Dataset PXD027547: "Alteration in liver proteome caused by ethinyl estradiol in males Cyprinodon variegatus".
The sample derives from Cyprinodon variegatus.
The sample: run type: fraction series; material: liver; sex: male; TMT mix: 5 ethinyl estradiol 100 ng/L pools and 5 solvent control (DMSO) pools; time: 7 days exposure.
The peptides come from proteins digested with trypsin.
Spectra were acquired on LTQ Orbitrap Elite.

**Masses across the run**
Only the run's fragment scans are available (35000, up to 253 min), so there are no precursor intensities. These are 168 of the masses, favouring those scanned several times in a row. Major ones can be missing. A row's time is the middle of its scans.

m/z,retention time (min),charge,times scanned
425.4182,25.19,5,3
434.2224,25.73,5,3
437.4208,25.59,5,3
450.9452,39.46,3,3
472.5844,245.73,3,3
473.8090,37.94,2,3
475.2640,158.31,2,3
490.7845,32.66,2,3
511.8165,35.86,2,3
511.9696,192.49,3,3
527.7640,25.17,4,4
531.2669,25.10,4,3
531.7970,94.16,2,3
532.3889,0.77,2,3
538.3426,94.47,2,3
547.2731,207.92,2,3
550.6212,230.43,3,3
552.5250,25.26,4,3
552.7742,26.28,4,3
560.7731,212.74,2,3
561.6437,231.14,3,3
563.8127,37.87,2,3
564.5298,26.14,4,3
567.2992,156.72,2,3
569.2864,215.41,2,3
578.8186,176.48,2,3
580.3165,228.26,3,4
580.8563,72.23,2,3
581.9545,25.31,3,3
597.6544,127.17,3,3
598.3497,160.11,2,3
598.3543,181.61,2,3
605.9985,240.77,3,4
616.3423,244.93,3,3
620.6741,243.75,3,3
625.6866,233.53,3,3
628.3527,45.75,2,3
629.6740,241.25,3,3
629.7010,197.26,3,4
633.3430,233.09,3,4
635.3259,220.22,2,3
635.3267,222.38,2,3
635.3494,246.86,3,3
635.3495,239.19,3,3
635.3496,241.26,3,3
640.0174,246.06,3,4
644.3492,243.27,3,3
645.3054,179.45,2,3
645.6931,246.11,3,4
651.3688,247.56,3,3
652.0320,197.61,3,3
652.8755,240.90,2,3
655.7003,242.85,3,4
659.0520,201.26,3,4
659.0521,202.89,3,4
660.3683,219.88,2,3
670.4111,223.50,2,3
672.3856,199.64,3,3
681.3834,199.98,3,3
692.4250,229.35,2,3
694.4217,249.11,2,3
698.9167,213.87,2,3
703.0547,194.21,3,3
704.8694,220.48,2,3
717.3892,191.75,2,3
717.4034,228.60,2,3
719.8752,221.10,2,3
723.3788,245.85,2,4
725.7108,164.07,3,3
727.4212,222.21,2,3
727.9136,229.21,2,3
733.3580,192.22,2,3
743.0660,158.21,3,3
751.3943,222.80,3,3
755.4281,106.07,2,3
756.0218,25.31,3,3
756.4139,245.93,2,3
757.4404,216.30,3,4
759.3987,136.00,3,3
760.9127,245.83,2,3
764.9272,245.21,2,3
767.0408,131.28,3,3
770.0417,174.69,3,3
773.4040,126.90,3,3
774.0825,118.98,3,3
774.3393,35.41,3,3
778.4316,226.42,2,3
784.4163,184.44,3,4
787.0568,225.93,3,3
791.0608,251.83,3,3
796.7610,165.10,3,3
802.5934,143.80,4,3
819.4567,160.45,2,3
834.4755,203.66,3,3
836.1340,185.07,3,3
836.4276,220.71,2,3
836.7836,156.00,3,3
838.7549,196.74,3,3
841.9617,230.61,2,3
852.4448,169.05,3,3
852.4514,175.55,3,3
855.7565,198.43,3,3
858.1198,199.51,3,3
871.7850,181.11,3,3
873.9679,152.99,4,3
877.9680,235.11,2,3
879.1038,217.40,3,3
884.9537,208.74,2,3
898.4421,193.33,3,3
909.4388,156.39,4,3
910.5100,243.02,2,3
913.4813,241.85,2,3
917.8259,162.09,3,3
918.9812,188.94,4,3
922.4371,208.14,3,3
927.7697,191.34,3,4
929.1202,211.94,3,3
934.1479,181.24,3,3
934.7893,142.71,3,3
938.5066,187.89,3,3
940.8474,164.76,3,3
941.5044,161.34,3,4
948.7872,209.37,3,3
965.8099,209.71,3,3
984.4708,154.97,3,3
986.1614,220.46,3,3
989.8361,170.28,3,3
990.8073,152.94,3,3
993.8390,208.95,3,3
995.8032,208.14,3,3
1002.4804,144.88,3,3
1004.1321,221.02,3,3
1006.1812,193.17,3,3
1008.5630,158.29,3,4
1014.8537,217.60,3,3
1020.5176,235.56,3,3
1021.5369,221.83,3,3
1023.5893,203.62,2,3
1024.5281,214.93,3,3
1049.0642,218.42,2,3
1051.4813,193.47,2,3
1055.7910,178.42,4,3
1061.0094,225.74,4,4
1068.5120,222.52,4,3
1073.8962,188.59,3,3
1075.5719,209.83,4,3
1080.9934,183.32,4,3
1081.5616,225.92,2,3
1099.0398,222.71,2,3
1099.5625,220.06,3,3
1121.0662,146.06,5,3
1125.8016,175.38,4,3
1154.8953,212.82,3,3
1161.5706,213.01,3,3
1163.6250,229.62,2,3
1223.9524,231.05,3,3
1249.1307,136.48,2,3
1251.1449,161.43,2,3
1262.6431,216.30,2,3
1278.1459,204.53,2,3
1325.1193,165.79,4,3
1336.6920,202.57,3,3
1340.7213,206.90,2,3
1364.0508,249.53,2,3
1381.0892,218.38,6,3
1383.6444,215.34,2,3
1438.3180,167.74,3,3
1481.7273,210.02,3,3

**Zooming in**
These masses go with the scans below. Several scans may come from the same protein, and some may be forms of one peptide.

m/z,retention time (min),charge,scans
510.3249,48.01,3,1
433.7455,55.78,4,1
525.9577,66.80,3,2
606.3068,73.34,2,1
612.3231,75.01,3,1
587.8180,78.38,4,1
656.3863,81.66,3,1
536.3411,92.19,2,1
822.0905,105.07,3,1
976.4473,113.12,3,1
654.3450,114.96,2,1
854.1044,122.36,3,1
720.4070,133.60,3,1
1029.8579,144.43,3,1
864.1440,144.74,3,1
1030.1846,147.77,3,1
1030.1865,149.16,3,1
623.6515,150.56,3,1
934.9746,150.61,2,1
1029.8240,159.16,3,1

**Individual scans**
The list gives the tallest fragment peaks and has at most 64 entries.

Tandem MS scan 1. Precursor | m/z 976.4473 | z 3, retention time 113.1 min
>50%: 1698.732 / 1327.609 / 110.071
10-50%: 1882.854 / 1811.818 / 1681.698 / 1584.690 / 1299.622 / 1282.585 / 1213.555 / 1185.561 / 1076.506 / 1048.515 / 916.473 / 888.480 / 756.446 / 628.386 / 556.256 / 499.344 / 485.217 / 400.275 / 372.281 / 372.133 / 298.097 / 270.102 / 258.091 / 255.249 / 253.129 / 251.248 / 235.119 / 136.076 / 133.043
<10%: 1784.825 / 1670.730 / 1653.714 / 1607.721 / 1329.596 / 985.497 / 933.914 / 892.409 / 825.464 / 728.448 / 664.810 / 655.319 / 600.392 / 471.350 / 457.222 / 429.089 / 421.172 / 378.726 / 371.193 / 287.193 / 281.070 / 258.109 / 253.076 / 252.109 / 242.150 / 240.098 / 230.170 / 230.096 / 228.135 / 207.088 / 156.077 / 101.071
Top hit: [TMT6plex]-GIVEQC[Carbamidomethyl]C[Carbamidomethyl]HNPC[Carbamidomethyl]NIAVLQEYC[Carbamidomethyl]HP, 0.99
Source protein: Insulin (A0A3Q2E747)
Peak labels:
253.129,y2
287.193,b1
400.275,b2
499.344,b3
628.386,b4
756.446,b5
916.473,b6
1076.506,b7
1213.555,b8
1327.609,b9
1584.690,b11
1698.732,b12
1811.818,b13
1882.854,b14
235.119,y2-H2O
1681.698,b12-NH3
1329.596,b20-NH3++
372.281,a2
471.350,a3
600.392,a4
728.448,a5
888.480,a6
1048.515,a7
1670.730,a12
228.135,int. NI
230.096,int. PC[Carbamidomethyl]-CO
240.098,int. EQ-H2O
242.150,int. LQ
252.109,int. HN
258.091,int. PC[Carbamidomethyl]
258.109,int. EQ
270.102,int. C[Carbamidomethyl]H-CO
298.097,int. C[Carbamidomethyl]H
371.193,int. LQE
372.133,int. NPC[Carbamidomethyl]
421.172,int. QEY
485.217,int. PC[Carbamidomethyl]NI
556.256,int. PC[Carbamidomethyl]NIA
655.319,int. PC[Carbamidomethyl]NIAV
101.071,imm. Q
110.071,imm. H
133.043,imm. C(cam)
136.076,imm. Y
230.170,whole tag

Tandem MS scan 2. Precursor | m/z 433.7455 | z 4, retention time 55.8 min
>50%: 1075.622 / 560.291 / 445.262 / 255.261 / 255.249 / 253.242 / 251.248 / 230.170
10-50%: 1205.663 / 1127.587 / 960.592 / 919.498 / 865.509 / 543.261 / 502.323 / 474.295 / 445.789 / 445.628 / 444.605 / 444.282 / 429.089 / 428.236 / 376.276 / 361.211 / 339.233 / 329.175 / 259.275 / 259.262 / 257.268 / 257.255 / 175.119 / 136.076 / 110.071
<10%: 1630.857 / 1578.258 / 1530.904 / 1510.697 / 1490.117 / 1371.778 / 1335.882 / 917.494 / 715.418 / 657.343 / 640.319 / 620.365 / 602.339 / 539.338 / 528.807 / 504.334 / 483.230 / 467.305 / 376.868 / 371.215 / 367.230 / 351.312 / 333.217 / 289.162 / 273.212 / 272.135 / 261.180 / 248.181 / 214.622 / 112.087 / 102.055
Top hit: [TMT6plex]-MIEK[TMT6plex]DPN[Deamidated]GGRR, 0.99
Source protein: Small ribosomal subunit protein eS19 (A0A3Q2EAQ2)
Peak labels:
175.119,y1
445.262,y4
560.291,y5
657.343,y6
329.175,y6++
361.211,b1
474.295,b2
960.592,b4
1075.622,b5
371.215,y3-NH3
428.236,y4-NH3
214.622,y4-NH3++
543.261,y5-NH3
272.135,y5-NH3++
640.319,y6-NH3
333.217,a1
483.230,int. PN[Deamidated]GGR
602.339,int. EK[TMT6plex]D
715.418,int. IEK[TMT6plex]D
102.055,imm. E
112.087,imm. R-NH3
230.170,whole tag

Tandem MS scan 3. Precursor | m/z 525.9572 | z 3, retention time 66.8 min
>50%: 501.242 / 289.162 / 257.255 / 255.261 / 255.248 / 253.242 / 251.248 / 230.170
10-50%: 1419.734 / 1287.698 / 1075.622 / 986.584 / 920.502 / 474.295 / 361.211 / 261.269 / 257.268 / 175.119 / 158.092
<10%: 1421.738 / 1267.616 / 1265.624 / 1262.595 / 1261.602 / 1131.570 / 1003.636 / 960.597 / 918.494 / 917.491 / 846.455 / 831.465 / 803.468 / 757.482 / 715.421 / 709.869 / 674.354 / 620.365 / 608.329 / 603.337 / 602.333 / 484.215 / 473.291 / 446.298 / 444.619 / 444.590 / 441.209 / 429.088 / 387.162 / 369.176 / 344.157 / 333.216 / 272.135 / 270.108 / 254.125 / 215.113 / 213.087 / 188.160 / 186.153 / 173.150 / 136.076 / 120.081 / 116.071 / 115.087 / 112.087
Against scan 2, this peptide measures about 156.10 Da lighter. Recurring here: that scan's b1, b2, b4, b5 and y1. Moved by the same mass: that scan's y4 to 289.162 (y3 here), y6 to 501.242 (y5 here).
Top hit: [TMT6plex]-MIEK[TMT6plex]DPN[Deamidated]GGR, 0.99
Source protein: Small ribosomal subunit protein eS19 (A0A3Q2EAQ2)
Peak labels:
175.119,y1
289.162,y3
501.242,y5
608.329,y9++
361.211,b1
474.295,b2
603.337,b3
960.597,b4
1075.622,b5
1287.698,b7
158.092,y1-NH3
215.113,y2-NH3
272.135,y3-NH3
387.162,y4-NH3
484.215,y5-NH3
333.216,a1
446.298,a2
270.108,int. PN[Deamidated]G
602.333,int. EK[TMT6plex]D
715.421,int. IEK[TMT6plex]D
112.087,imm. R-NH3
230.170,whole tag

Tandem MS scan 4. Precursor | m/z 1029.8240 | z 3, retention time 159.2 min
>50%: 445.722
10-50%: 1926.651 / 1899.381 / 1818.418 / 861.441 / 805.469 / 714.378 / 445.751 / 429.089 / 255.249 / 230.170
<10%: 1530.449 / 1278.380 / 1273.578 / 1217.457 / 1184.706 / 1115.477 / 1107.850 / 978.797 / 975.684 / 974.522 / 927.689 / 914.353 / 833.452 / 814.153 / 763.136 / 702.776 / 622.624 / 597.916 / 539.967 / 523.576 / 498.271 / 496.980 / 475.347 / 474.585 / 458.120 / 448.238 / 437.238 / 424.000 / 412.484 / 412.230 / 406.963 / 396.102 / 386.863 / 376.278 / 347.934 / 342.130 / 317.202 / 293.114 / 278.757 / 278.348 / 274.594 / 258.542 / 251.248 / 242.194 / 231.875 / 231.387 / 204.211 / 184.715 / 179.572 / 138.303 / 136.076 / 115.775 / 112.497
Top hit: [TMT6plex]-SPWNFLPEDTYEQSDEDQDSVK[TMT6plex], 0.90
Source protein: CLPTM1 regulator of GABA type A receptor forward trafficking (A0A3Q2CFI3)
Peak labels:
376.278,y1
475.347,y2
805.469,y5
317.202,b1
714.378,b4
861.441,b5
974.522,b6
833.452,a5
136.076,imm. Y
230.170,whole tag

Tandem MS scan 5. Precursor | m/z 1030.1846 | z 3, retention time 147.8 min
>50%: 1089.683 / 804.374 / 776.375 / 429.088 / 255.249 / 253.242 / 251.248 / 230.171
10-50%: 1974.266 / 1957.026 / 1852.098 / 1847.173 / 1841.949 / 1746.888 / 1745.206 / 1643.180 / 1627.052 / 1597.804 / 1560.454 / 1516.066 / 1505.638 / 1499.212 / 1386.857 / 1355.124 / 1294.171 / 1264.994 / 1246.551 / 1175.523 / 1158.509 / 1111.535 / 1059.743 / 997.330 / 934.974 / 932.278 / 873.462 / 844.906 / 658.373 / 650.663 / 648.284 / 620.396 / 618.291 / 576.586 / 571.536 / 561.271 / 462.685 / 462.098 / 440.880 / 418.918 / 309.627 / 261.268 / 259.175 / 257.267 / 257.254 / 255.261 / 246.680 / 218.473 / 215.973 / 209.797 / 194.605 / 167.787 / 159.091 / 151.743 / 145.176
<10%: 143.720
Top hit: [TMT6plex]-SEN[Deamidated]GWWGAGAPPDAEEDVTIRPFK[TMT6plex], 0.85; else other, 0.15
Source protein: Epoxide hydrolase (A0A3Q2G855)
Peak labels:
620.396,y3
1089.683,y7
873.462,y13++
561.271,b3
618.291,b4
804.374,b5
1175.523,b9
1246.551,b10
658.373,y9-H2O++
1158.509,b9-NH3
776.375,a5
159.091,imm. W
230.171,whole tag

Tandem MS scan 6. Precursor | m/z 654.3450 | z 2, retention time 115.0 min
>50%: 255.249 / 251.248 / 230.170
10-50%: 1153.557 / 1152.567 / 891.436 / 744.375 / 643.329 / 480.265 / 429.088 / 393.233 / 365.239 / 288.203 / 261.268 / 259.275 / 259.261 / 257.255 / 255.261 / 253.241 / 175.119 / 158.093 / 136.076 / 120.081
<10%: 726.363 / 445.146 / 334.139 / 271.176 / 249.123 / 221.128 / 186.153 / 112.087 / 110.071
Top hit: [TMT6plex]-YSYTFELR, 0.99
Source protein: Carboxypeptidase B (A0A3Q2G073)
Peak labels:
175.119,y1
288.203,y2
393.233,b1
480.265,b2
643.329,b3
744.375,b4
891.436,b5
158.093,y1-NH3
271.176,y2-NH3
726.363,b4-H2O
365.239,a1
112.087,imm. R-NH3
120.081,imm. F
136.076,imm. Y
230.170,whole tag

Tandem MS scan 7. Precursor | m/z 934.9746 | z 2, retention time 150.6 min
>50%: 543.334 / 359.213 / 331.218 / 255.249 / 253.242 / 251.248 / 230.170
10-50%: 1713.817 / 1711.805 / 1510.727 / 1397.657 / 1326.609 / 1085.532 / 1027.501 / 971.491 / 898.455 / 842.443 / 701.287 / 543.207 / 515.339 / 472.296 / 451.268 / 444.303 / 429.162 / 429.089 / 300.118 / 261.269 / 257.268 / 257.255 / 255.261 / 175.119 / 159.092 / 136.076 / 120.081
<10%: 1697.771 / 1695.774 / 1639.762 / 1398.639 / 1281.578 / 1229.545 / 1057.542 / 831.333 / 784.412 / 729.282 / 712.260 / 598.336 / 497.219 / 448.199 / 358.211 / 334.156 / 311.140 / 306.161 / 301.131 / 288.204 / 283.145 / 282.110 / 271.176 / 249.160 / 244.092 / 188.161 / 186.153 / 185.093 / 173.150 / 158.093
Top hit: [TMT6plex]-ELAPSDENWFYIR, 0.99
Source protein: Small ribosomal subunit protein eS19 (A0A3Q2EAQ2)
Peak labels:
175.119,y1
288.204,y2
451.268,y3
598.336,y4
784.412,y5
898.455,y6
1027.501,y7
1229.545,y9
1326.609,y10
1397.657,y11
1510.727,y12
359.213,b1
472.296,b2
543.334,b3
842.443,b6
971.491,b7
1085.532,b8
158.093,y1-NH3
271.176,y2-NH3
331.218,a1
444.303,a2
515.339,a3
1057.542,a8
185.093,int. PS
244.092,int. EN
282.110,int. PSD-H2O
283.145,int. FY-CO
300.118,int. PSD
301.131,int. NW
306.161,int. WF-CO
311.140,int. FY
334.156,int. WF
429.162,int. PSDE
448.199,int. NWF
497.219,int. WFY
543.207,int. PSDEN
729.282,int. PSDENW
120.081,imm. F
136.076,imm. Y
159.092,imm. W
230.170,whole tag

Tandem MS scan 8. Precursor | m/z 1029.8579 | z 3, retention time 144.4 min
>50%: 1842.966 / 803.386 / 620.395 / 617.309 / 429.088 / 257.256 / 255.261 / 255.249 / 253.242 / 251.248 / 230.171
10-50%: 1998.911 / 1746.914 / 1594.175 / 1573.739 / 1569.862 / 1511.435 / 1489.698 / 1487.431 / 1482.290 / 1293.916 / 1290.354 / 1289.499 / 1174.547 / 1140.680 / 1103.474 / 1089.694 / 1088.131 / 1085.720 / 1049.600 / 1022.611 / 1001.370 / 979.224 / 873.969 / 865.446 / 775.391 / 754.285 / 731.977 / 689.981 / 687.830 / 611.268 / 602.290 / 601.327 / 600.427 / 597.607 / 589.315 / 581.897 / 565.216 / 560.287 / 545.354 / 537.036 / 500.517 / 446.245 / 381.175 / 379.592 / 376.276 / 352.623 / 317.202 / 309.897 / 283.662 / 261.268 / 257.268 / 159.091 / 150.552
Compared with scan 5, this peptide measures about 0.98 Da lighter. The peaks in common include scan 5's y3 and y7. Shifted by that mass: scan 5's b3 to 560.287, b4 to 617.309, b5 to 803.386, b9 to 1174.547.
Top hit: [TMT6plex]-SENGWWGAGAPPDAEEDVTIRPFK[TMT6plex], 0.90
Source protein: Epoxide hydrolase (A0A3Q2G855)
Peak labels:
376.276,y1
620.395,y3
1089.694,y7
545.354,y7++
1842.966,y14
317.202,b1
446.245,b2
560.287,b3
617.309,b4
803.386,b5
1174.547,b9
589.315,a4
775.391,a5
381.175,int. APPD
159.091,imm. W
230.171,whole tag

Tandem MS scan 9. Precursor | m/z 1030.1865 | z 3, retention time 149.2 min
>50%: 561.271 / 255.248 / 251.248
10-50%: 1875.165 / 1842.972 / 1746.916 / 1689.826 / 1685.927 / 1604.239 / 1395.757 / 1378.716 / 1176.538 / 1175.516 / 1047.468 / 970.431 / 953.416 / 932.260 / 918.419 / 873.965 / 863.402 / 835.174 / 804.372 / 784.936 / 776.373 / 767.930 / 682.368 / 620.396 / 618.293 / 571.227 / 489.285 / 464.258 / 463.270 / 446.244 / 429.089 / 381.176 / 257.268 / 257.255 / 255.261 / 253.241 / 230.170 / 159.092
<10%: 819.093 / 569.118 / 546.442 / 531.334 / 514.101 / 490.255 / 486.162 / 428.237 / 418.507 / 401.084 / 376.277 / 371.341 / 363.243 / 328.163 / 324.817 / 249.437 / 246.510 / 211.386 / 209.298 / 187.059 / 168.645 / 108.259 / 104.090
The same precursor as scan 5. The peaks in common include that scan's b3, b4, b5 and y3.
Top hit: [TMT6plex]-SEN[Deamidated]GWWGAGAPPDAEEDVTIRPFK[TMT6plex], 0.90
Source protein: Epoxide hydrolase (A0A3Q2G855)
Peak labels:
376.277,y1
620.396,y3
1842.972,y14
446.244,b2
561.271,b3
618.293,b4
804.372,b5
1047.468,b7
428.237,b2-H2O
776.373,a5
381.176,int. APPD
159.092,imm. W
230.170,whole tag

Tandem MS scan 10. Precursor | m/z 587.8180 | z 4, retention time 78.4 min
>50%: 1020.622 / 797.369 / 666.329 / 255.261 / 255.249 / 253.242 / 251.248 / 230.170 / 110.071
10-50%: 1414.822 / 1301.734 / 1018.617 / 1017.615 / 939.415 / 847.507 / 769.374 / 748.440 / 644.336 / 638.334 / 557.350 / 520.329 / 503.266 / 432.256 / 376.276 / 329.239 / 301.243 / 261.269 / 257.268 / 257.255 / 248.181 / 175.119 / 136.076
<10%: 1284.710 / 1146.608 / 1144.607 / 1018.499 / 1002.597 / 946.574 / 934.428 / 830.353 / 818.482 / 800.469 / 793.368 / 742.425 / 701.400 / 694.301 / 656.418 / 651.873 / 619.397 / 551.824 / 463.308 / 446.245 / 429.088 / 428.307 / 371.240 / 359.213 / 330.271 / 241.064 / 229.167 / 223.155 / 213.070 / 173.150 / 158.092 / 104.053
Top hit: [TMT6plex]-ESGYMHIQATK[TMT6plex]PDTVGR, 0.99
Source protein: Epoxide hydrolase (A0A3Q2G855)
Peak labels:
175.119,y1
432.256,y4
644.336,y6
551.824,y8++
1301.734,y10
1414.822,y11
359.213,b1
446.245,b2
503.266,b3
666.329,b4
797.369,b5
934.428,b6
158.092,y1-NH3
1284.710,y10-NH3
638.334,a4
769.374,a5
104.053,imm. M
110.071,imm. H
136.076,imm. Y
230.170,whole tag

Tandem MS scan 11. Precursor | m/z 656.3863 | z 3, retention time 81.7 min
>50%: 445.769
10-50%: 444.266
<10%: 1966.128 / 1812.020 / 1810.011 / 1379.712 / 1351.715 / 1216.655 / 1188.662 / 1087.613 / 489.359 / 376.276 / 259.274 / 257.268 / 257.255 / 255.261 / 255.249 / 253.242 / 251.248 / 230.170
Top hit: [TMT6plex]-AK[TMT6plex]AEGGDEYVIK[TMT6plex], 0.90
Source protein: Tubulin-specific chaperone A (A0A3Q2E4L6)
Peak labels:
376.276,y1
489.359,y2
1087.613,b7
1216.655,b8
1379.712,b9
1188.662,a8
230.170,whole tag

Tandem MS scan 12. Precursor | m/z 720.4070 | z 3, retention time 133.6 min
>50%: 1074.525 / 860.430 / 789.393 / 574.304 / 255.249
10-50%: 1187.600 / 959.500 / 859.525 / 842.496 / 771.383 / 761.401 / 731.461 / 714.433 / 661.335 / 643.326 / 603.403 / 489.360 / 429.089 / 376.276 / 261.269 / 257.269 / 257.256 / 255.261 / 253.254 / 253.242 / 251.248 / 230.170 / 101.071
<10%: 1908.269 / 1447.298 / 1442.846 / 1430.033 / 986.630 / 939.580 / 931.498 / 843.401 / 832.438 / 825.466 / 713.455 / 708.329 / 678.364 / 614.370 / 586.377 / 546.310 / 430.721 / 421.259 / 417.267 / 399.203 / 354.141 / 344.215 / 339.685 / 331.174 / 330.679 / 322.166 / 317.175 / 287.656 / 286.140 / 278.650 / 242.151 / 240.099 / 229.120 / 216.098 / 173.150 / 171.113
Top hit: [TMT6plex]-NTESQAVDLLQQNLK[TMT6plex], 0.99
Source protein: Tetraspanin (A0A3Q2CTL3)
Peak labels:
376.276,y1
489.360,y2
603.403,y3
731.461,y4
859.525,y5
344.215,b1
574.304,b3
661.335,b4
789.393,b5
860.430,b6
959.500,b7
1074.525,b8
1187.600,b9
586.377,y3-NH3
713.455,y4-H2O
714.433,y4-NH3
842.496,y5-NH3
643.326,b4-H2O
771.383,b5-H2O
843.401,b6-NH3
417.267,a2
546.310,a3
761.401,a5
832.438,a6
931.498,a7
171.113,int. AV
216.098,int. SQ
229.120,int. DL
242.151,int. LQ
286.140,int. AVD
101.071,imm. Q
230.170,whole tag

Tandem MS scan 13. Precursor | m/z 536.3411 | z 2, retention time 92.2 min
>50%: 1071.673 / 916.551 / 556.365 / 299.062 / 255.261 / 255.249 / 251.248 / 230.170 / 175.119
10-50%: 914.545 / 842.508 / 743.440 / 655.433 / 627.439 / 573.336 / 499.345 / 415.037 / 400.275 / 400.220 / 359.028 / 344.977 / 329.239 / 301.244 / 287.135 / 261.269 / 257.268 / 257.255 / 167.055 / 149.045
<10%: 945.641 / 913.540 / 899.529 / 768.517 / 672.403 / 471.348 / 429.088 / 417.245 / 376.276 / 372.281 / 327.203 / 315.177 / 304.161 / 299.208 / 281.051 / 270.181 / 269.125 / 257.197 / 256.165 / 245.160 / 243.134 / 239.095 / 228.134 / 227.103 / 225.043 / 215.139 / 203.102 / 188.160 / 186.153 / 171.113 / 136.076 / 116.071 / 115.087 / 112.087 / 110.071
Top hit: [TMT6plex]-VAVGVLER, 0.95
Source protein: Beta-galactosidase (A0A3Q2CB77)
Peak labels:
175.119,y1
304.161,y2
417.245,y3
573.336,y5
672.403,y6
743.440,y7
329.239,b1
400.275,b2
499.345,b3
556.365,b4
655.433,b5
768.517,b6
287.135,y2-NH3
400.220,y3-NH3
301.244,a1
372.281,a2
471.348,a3
627.439,a5
1071.673,prec
228.134,int. AVG
256.165,int. VGV
270.181,int. GVL
327.203,int. AVGV
112.087,imm. R-NH3
230.170,whole tag

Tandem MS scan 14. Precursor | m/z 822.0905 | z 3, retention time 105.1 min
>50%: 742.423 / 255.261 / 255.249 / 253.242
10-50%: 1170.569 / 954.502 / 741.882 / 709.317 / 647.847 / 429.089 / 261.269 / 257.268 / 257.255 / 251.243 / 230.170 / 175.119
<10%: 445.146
Top hit: [TMT6plex]-GFC[Carbamidomethyl]DK[TMT6plex]LDSEPDGPQLATR, 0.90
Source protein: Golgi-associated, gamma adaptin ear containing, ARF binding protein 1 (A0A3Q2E3E2)
Peak labels:
175.119,y1
742.423,y7
954.502,y9
1170.569,y11
709.317,b4
647.847,b7++
230.170,whole tag

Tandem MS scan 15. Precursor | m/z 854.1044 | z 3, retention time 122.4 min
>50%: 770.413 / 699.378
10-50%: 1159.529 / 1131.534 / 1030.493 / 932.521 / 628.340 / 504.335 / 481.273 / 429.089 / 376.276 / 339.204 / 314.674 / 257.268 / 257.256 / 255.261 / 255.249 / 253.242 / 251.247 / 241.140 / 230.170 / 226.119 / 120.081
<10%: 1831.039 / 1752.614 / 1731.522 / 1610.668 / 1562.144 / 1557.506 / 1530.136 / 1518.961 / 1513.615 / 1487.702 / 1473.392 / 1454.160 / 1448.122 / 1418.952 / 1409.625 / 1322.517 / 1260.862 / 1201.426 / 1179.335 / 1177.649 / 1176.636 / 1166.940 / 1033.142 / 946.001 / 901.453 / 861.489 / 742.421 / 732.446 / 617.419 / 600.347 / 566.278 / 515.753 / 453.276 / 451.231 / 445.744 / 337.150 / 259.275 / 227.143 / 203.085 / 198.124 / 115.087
Top hit: [TMT6plex]-GGHFAAMEEPQLMAEDIQK[TMT6plex], 0.99
Source protein: Epoxide hydrolase (A0A3Q2G855)
Peak labels:
376.276,y1
504.335,y2
617.419,y3
732.446,y4
861.489,y5
932.521,y6
481.273,b3
241.140,b3++
628.340,b4
314.674,b4++
699.378,b5
770.413,b6
901.453,b7
451.231,b7++
1030.493,b8
515.753,b8++
453.276,a3
600.347,a4
742.421,a6
198.124,int. PQ-CO
203.085,int. AM
226.119,int. PQ
339.204,int. PQL
120.081,imm. F
230.170,whole tag

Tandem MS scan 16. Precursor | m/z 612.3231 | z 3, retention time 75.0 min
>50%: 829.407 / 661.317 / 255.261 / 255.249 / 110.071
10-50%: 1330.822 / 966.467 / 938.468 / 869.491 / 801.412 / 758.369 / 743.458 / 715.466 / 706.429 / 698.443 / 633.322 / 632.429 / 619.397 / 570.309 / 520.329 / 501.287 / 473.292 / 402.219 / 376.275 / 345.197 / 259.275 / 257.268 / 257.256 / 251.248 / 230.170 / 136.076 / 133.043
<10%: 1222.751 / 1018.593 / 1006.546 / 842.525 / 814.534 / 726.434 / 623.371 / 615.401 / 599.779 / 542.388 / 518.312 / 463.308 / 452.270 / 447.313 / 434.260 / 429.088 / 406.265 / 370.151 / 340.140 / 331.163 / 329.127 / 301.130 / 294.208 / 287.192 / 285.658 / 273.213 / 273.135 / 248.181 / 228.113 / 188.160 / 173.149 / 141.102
Top hit: [TMT6plex]-N[Deamidated]GVC[Carbamidomethyl]PAHYSVGSK[TMT6plex], 0.99
Source protein: Small ribosomal subunit protein eS19 (A0A3Q2EAQ2)
Peak labels:
376.275,y1
463.308,y2
520.329,y3
619.397,y4
706.429,y5
869.491,y6
1006.546,y7
345.197,b1
402.219,b2
501.287,b3
661.317,b4
758.369,b5
829.407,b6
966.467,b7
599.779,b9-H2O++
473.292,a3
633.322,a4
801.412,a6
938.468,a7
273.135,int. HY-CO
301.130,int. HY
329.127,int. C[Carbamidomethyl]PA
331.163,int. SVGS
110.071,imm. H
133.043,imm. C(cam)
136.076,imm. Y
230.170,whole tag

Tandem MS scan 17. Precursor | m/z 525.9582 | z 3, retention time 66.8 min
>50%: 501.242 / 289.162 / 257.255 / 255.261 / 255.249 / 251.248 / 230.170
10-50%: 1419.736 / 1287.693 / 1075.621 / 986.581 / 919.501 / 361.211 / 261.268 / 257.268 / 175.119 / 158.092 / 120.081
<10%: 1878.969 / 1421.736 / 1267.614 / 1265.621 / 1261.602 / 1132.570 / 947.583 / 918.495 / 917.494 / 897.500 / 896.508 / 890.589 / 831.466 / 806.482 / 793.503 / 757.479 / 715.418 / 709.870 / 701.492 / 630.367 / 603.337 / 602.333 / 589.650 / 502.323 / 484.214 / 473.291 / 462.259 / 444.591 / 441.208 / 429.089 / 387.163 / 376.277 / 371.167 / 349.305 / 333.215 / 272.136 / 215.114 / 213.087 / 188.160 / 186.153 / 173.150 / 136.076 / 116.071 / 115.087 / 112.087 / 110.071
The same precursor as scan 3 and at about the same time. Shared peaks include that scan's b1, b3, b5, b7, y1, y3 and y5.
Top hit: [TMT6plex]-MIEK[TMT6plex]DPN[Deamidated]GGR, 0.99
Source protein: Small ribosomal subunit protein eS19 (A0A3Q2EAQ2)
Peak labels:
175.119,y1
289.162,y3
501.242,y5
361.211,b1
603.337,b3
1075.621,b5
1287.693,b7
158.092,y1-NH3
215.114,y2-NH3
272.136,y3-NH3
387.163,y4-NH3
484.214,y5-NH3
333.215,a1
602.333,int. EK[TMT6plex]D
715.418,int. IEK[TMT6plex]D
112.087,imm. R-NH3
230.170,whole tag

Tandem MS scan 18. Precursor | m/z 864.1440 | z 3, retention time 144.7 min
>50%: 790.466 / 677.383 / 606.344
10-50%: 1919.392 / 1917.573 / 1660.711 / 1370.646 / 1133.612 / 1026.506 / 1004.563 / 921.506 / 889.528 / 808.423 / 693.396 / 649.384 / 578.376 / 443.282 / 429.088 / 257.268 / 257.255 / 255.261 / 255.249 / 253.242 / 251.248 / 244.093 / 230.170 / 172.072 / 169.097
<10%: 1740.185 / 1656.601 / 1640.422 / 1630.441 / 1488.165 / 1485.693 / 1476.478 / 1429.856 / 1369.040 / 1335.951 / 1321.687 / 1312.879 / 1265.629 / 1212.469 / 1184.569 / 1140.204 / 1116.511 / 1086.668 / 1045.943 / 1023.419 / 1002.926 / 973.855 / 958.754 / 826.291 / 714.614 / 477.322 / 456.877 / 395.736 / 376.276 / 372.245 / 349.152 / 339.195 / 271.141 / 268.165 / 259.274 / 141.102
Top hit: [TMT6plex]-AAAYALVDQPAVNGVIDDTTK[TMT6plex], 0.99
Source protein: Dihydrolipoyllysine-residue succinyltransferase component of 2-oxoglutarate dehydrogenase complex, mitochondrial (A0A3Q2DIG8)
Peak labels:
376.276,y1
477.322,y2
578.376,y3
693.396,y4
808.423,y5
921.506,y6
372.245,b2
443.282,b3
606.344,b4
677.383,b5
790.466,b6
889.528,b7
1004.563,b8
649.384,a5
141.102,int. PA-CO
169.097,int. PA
172.072,int. NG
244.093,int. DQ
268.165,int. PAV
271.141,int. VNG
230.170,whole tag

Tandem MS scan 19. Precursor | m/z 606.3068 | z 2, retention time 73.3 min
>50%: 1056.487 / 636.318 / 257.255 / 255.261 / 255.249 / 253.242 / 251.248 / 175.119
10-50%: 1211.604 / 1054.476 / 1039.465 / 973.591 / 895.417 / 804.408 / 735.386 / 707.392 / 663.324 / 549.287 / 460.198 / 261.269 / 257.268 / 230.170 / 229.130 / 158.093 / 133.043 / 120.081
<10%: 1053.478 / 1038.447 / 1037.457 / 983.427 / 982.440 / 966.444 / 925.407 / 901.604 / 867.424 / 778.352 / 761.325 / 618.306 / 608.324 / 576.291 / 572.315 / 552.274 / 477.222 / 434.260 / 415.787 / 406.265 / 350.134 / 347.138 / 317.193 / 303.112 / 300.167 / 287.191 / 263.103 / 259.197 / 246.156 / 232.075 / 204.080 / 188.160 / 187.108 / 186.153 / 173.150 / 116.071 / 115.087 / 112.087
Top hit: [TMT6plex]-GFDSVC[Carbamidomethyl]AAR, 0.99
Source protein: Epoxide hydrolase (A0A3Q2G855)
Peak labels:
175.119,y1
246.156,y2
317.193,y3
477.222,y4
576.291,y5
663.324,y6
778.352,y7
287.191,b1
434.260,b2
549.287,b3
636.318,b4
735.386,b5
895.417,b6
158.093,y1-NH3
229.130,y2-NH3
300.167,y3-NH3
460.198,y4-NH3
761.325,y7-NH3
618.306,b4-H2O
259.197,a1
406.265,a2
608.324,a4
707.392,a5
867.424,a6
1211.604,prec
303.112,int. C[Carbamidomethyl]AA
347.138,int. SVC[Carbamidomethyl]
350.134,int. FDS
112.087,imm. R-NH3
120.081,imm. F
133.043,imm. C(cam)
230.170,whole tag

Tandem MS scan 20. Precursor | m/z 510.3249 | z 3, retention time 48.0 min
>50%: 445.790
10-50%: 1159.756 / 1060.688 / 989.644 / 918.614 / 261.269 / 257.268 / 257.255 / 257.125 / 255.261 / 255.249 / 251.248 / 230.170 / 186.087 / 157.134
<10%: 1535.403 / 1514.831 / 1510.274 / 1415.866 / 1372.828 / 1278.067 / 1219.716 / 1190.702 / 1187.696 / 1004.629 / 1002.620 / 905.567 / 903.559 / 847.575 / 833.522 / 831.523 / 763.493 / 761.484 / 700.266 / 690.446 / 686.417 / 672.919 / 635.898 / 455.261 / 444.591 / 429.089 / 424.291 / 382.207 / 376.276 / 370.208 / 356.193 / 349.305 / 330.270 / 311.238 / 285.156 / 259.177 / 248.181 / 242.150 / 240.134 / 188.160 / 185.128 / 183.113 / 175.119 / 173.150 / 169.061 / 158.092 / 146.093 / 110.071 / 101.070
Top hit: IAGQVAAANK[TMT6plex]K[TMT6plex], 0.99
Source protein: Small ribosomal subunit protein eS19 (A0A3Q2EAQ2)
Peak labels:
376.276,y1
847.575,y3
424.291,y3++
918.614,y4
989.644,y5
1060.688,y6
1159.756,y7
672.919,y9++
1415.866,y10
185.128,b2
242.150,b3
370.208,b4
635.898,y8-NH3++
157.134,a2
257.125,int. AGQ
285.156,int. GQV
356.193,int. AGQV
101.070,imm. Q
230.170,whole tag

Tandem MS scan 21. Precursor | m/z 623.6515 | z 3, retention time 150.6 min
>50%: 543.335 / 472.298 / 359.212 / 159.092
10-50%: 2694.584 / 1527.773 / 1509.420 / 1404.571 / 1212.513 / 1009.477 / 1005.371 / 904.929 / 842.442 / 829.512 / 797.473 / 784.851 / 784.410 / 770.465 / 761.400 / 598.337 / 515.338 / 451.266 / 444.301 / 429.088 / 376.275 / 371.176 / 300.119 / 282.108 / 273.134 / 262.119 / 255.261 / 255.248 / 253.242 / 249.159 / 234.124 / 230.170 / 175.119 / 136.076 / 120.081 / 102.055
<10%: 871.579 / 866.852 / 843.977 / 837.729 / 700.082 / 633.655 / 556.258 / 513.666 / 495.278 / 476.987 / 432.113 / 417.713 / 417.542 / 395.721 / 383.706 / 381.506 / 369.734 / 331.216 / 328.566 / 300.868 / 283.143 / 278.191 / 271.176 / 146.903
The same neutral mass as scan 7, at another charge and at about the same time. Recurring here: that scan's b1, b2, b3, b6, y1, y3, y4 and y5.
Top hit: [TMT6plex]-ELAPSDENWFYIR, 0.99
Source protein: Small ribosomal subunit protein eS19 (A0A3Q2EAQ2)
Peak labels:
175.119,y1
451.266,y3
598.337,y4
784.410,y5
359.212,b1
472.298,b2
543.335,b3
842.442,b6
271.176,y2-NH3
1009.477,y7-H2O
1212.513,y9-NH3
331.216,a1
444.301,a2
515.338,a3
282.108,int. PSD-H2O
300.119,int. PSD
102.055,imm. E
120.081,imm. F
136.076,imm. Y
159.092,imm. W
230.170,whole tag

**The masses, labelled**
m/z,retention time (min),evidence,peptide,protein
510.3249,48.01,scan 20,IAGQVAAANK[TMT6plex]K[TMT6plex],Small ribosomal subunit protein eS19 (A0A3Q2EAQ2)
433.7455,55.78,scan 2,[TMT6plex]-MIEK[TMT6plex]DPN[Deamidated]GGRR,Small ribosomal subunit protein eS19 (A0A3Q2EAQ2)
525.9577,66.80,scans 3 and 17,[TMT6plex]-MIEK[TMT6plex]DPN[Deamidated]GGR,Small ribosomal subunit protein eS19 (A0A3Q2EAQ2)
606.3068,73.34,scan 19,[TMT6plex]-GFDSVC[Carbamidomethyl]AAR,Epoxide hydrolase (A0A3Q2G855)
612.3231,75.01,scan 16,[TMT6plex]-N[Deamidated]GVC[Carbamidomethyl]PAHYSVGSK[TMT6plex],Small ribosomal subunit protein eS19 (A0A3Q2EAQ2)
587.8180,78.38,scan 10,[TMT6plex]-ESGYMHIQATK[TMT6plex]PDTVGR,Epoxide hydrolase (A0A3Q2G855)
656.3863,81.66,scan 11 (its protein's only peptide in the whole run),[TMT6plex]-AK[TMT6plex]AEGGDEYVIK[TMT6plex],Tubulin-specific chaperone A (A0A3Q2E4L6) (rests on one peptide)
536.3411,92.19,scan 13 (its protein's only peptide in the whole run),[TMT6plex]-VAVGVLER,Beta-galactosidase (A0A3Q2CB77) (rests on one peptide)
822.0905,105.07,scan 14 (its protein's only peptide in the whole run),[TMT6plex]-GFC[Carbamidomethyl]DK[TMT6plex]LDSEPDGPQLATR,"Golgi-associated, gamma adaptin ear containing, ARF binding protein 1 (A0A3Q2E3E2) (rests on one peptide)"
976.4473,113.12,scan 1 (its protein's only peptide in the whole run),[TMT6plex]-GIVEQC[Carbamidomethyl]C[Carbamidomethyl]HNPC[Carbamidomethyl]NIAVLQEYC[Carbamidomethyl]HP,Insulin (A0A3Q2E747) (rests on one peptide)
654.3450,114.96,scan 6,[TMT6plex]-YSYTFELR,Carboxypeptidase B (A0A3Q2G073)
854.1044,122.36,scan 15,[TMT6plex]-GGHFAAMEEPQLMAEDIQK[TMT6plex],Epoxide hydrolase (A0A3Q2G855)
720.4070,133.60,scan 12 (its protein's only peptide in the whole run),[TMT6plex]-NTESQAVDLLQQNLK[TMT6plex],Tetraspanin (A0A3Q2CTL3) (rests on one peptide)
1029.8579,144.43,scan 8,[TMT6plex]-SENGWWGAGAPPDAEEDVTIRPFK[TMT6plex],Epoxide hydrolase (A0A3Q2G855)
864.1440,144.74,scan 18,[TMT6plex]-AAAYALVDQPAVNGVIDDTTK[TMT6plex],"Dihydrolipoyllysine-residue succinyltransferase component of 2-oxoglutarate dehydrogenase complex, mitochondrial (A0A3Q2DIG8)"
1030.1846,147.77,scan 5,[TMT6plex]-SEN[Deamidated]GWWGAGAPPDAEEDVTIRPFK[TMT6plex],Epoxide hydrolase (A0A3Q2G855)
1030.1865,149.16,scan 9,[TMT6plex]-SEN[Deamidated]GWWGAGAPPDAEEDVTIRPFK[TMT6plex],Epoxide hydrolase (A0A3Q2G855)
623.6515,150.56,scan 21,[TMT6plex]-ELAPSDENWFYIR,Small ribosomal subunit protein eS19 (A0A3Q2EAQ2)
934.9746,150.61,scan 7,[TMT6plex]-ELAPSDENWFYIR,Small ribosomal subunit protein eS19 (A0A3Q2EAQ2)
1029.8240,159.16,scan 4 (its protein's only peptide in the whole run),[TMT6plex]-SPWNFLPEDTYEQSDEDQDSVK[TMT6plex],CLPTM1 regulator of GABA type A receptor forward trafficking (A0A3Q2CFI3) (rests on one peptide)

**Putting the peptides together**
- Scans 2, 3, 7, 16, 17, 20 and 21: 5 peptides of Small ribosomal subunit protein eS19 (A0A3Q2EAQ2). These scans cover residues 44-56, 85-97, 112-122 and 134-144 of its 146 residues.
- Scans 5, 8, 9, 10, 15 and 19: 4 peptides of Epoxide hydrolase (A0A3Q2G855). These scans cover residues 29-52, 195-203, 295-311 and 427-445 of its 459 residues.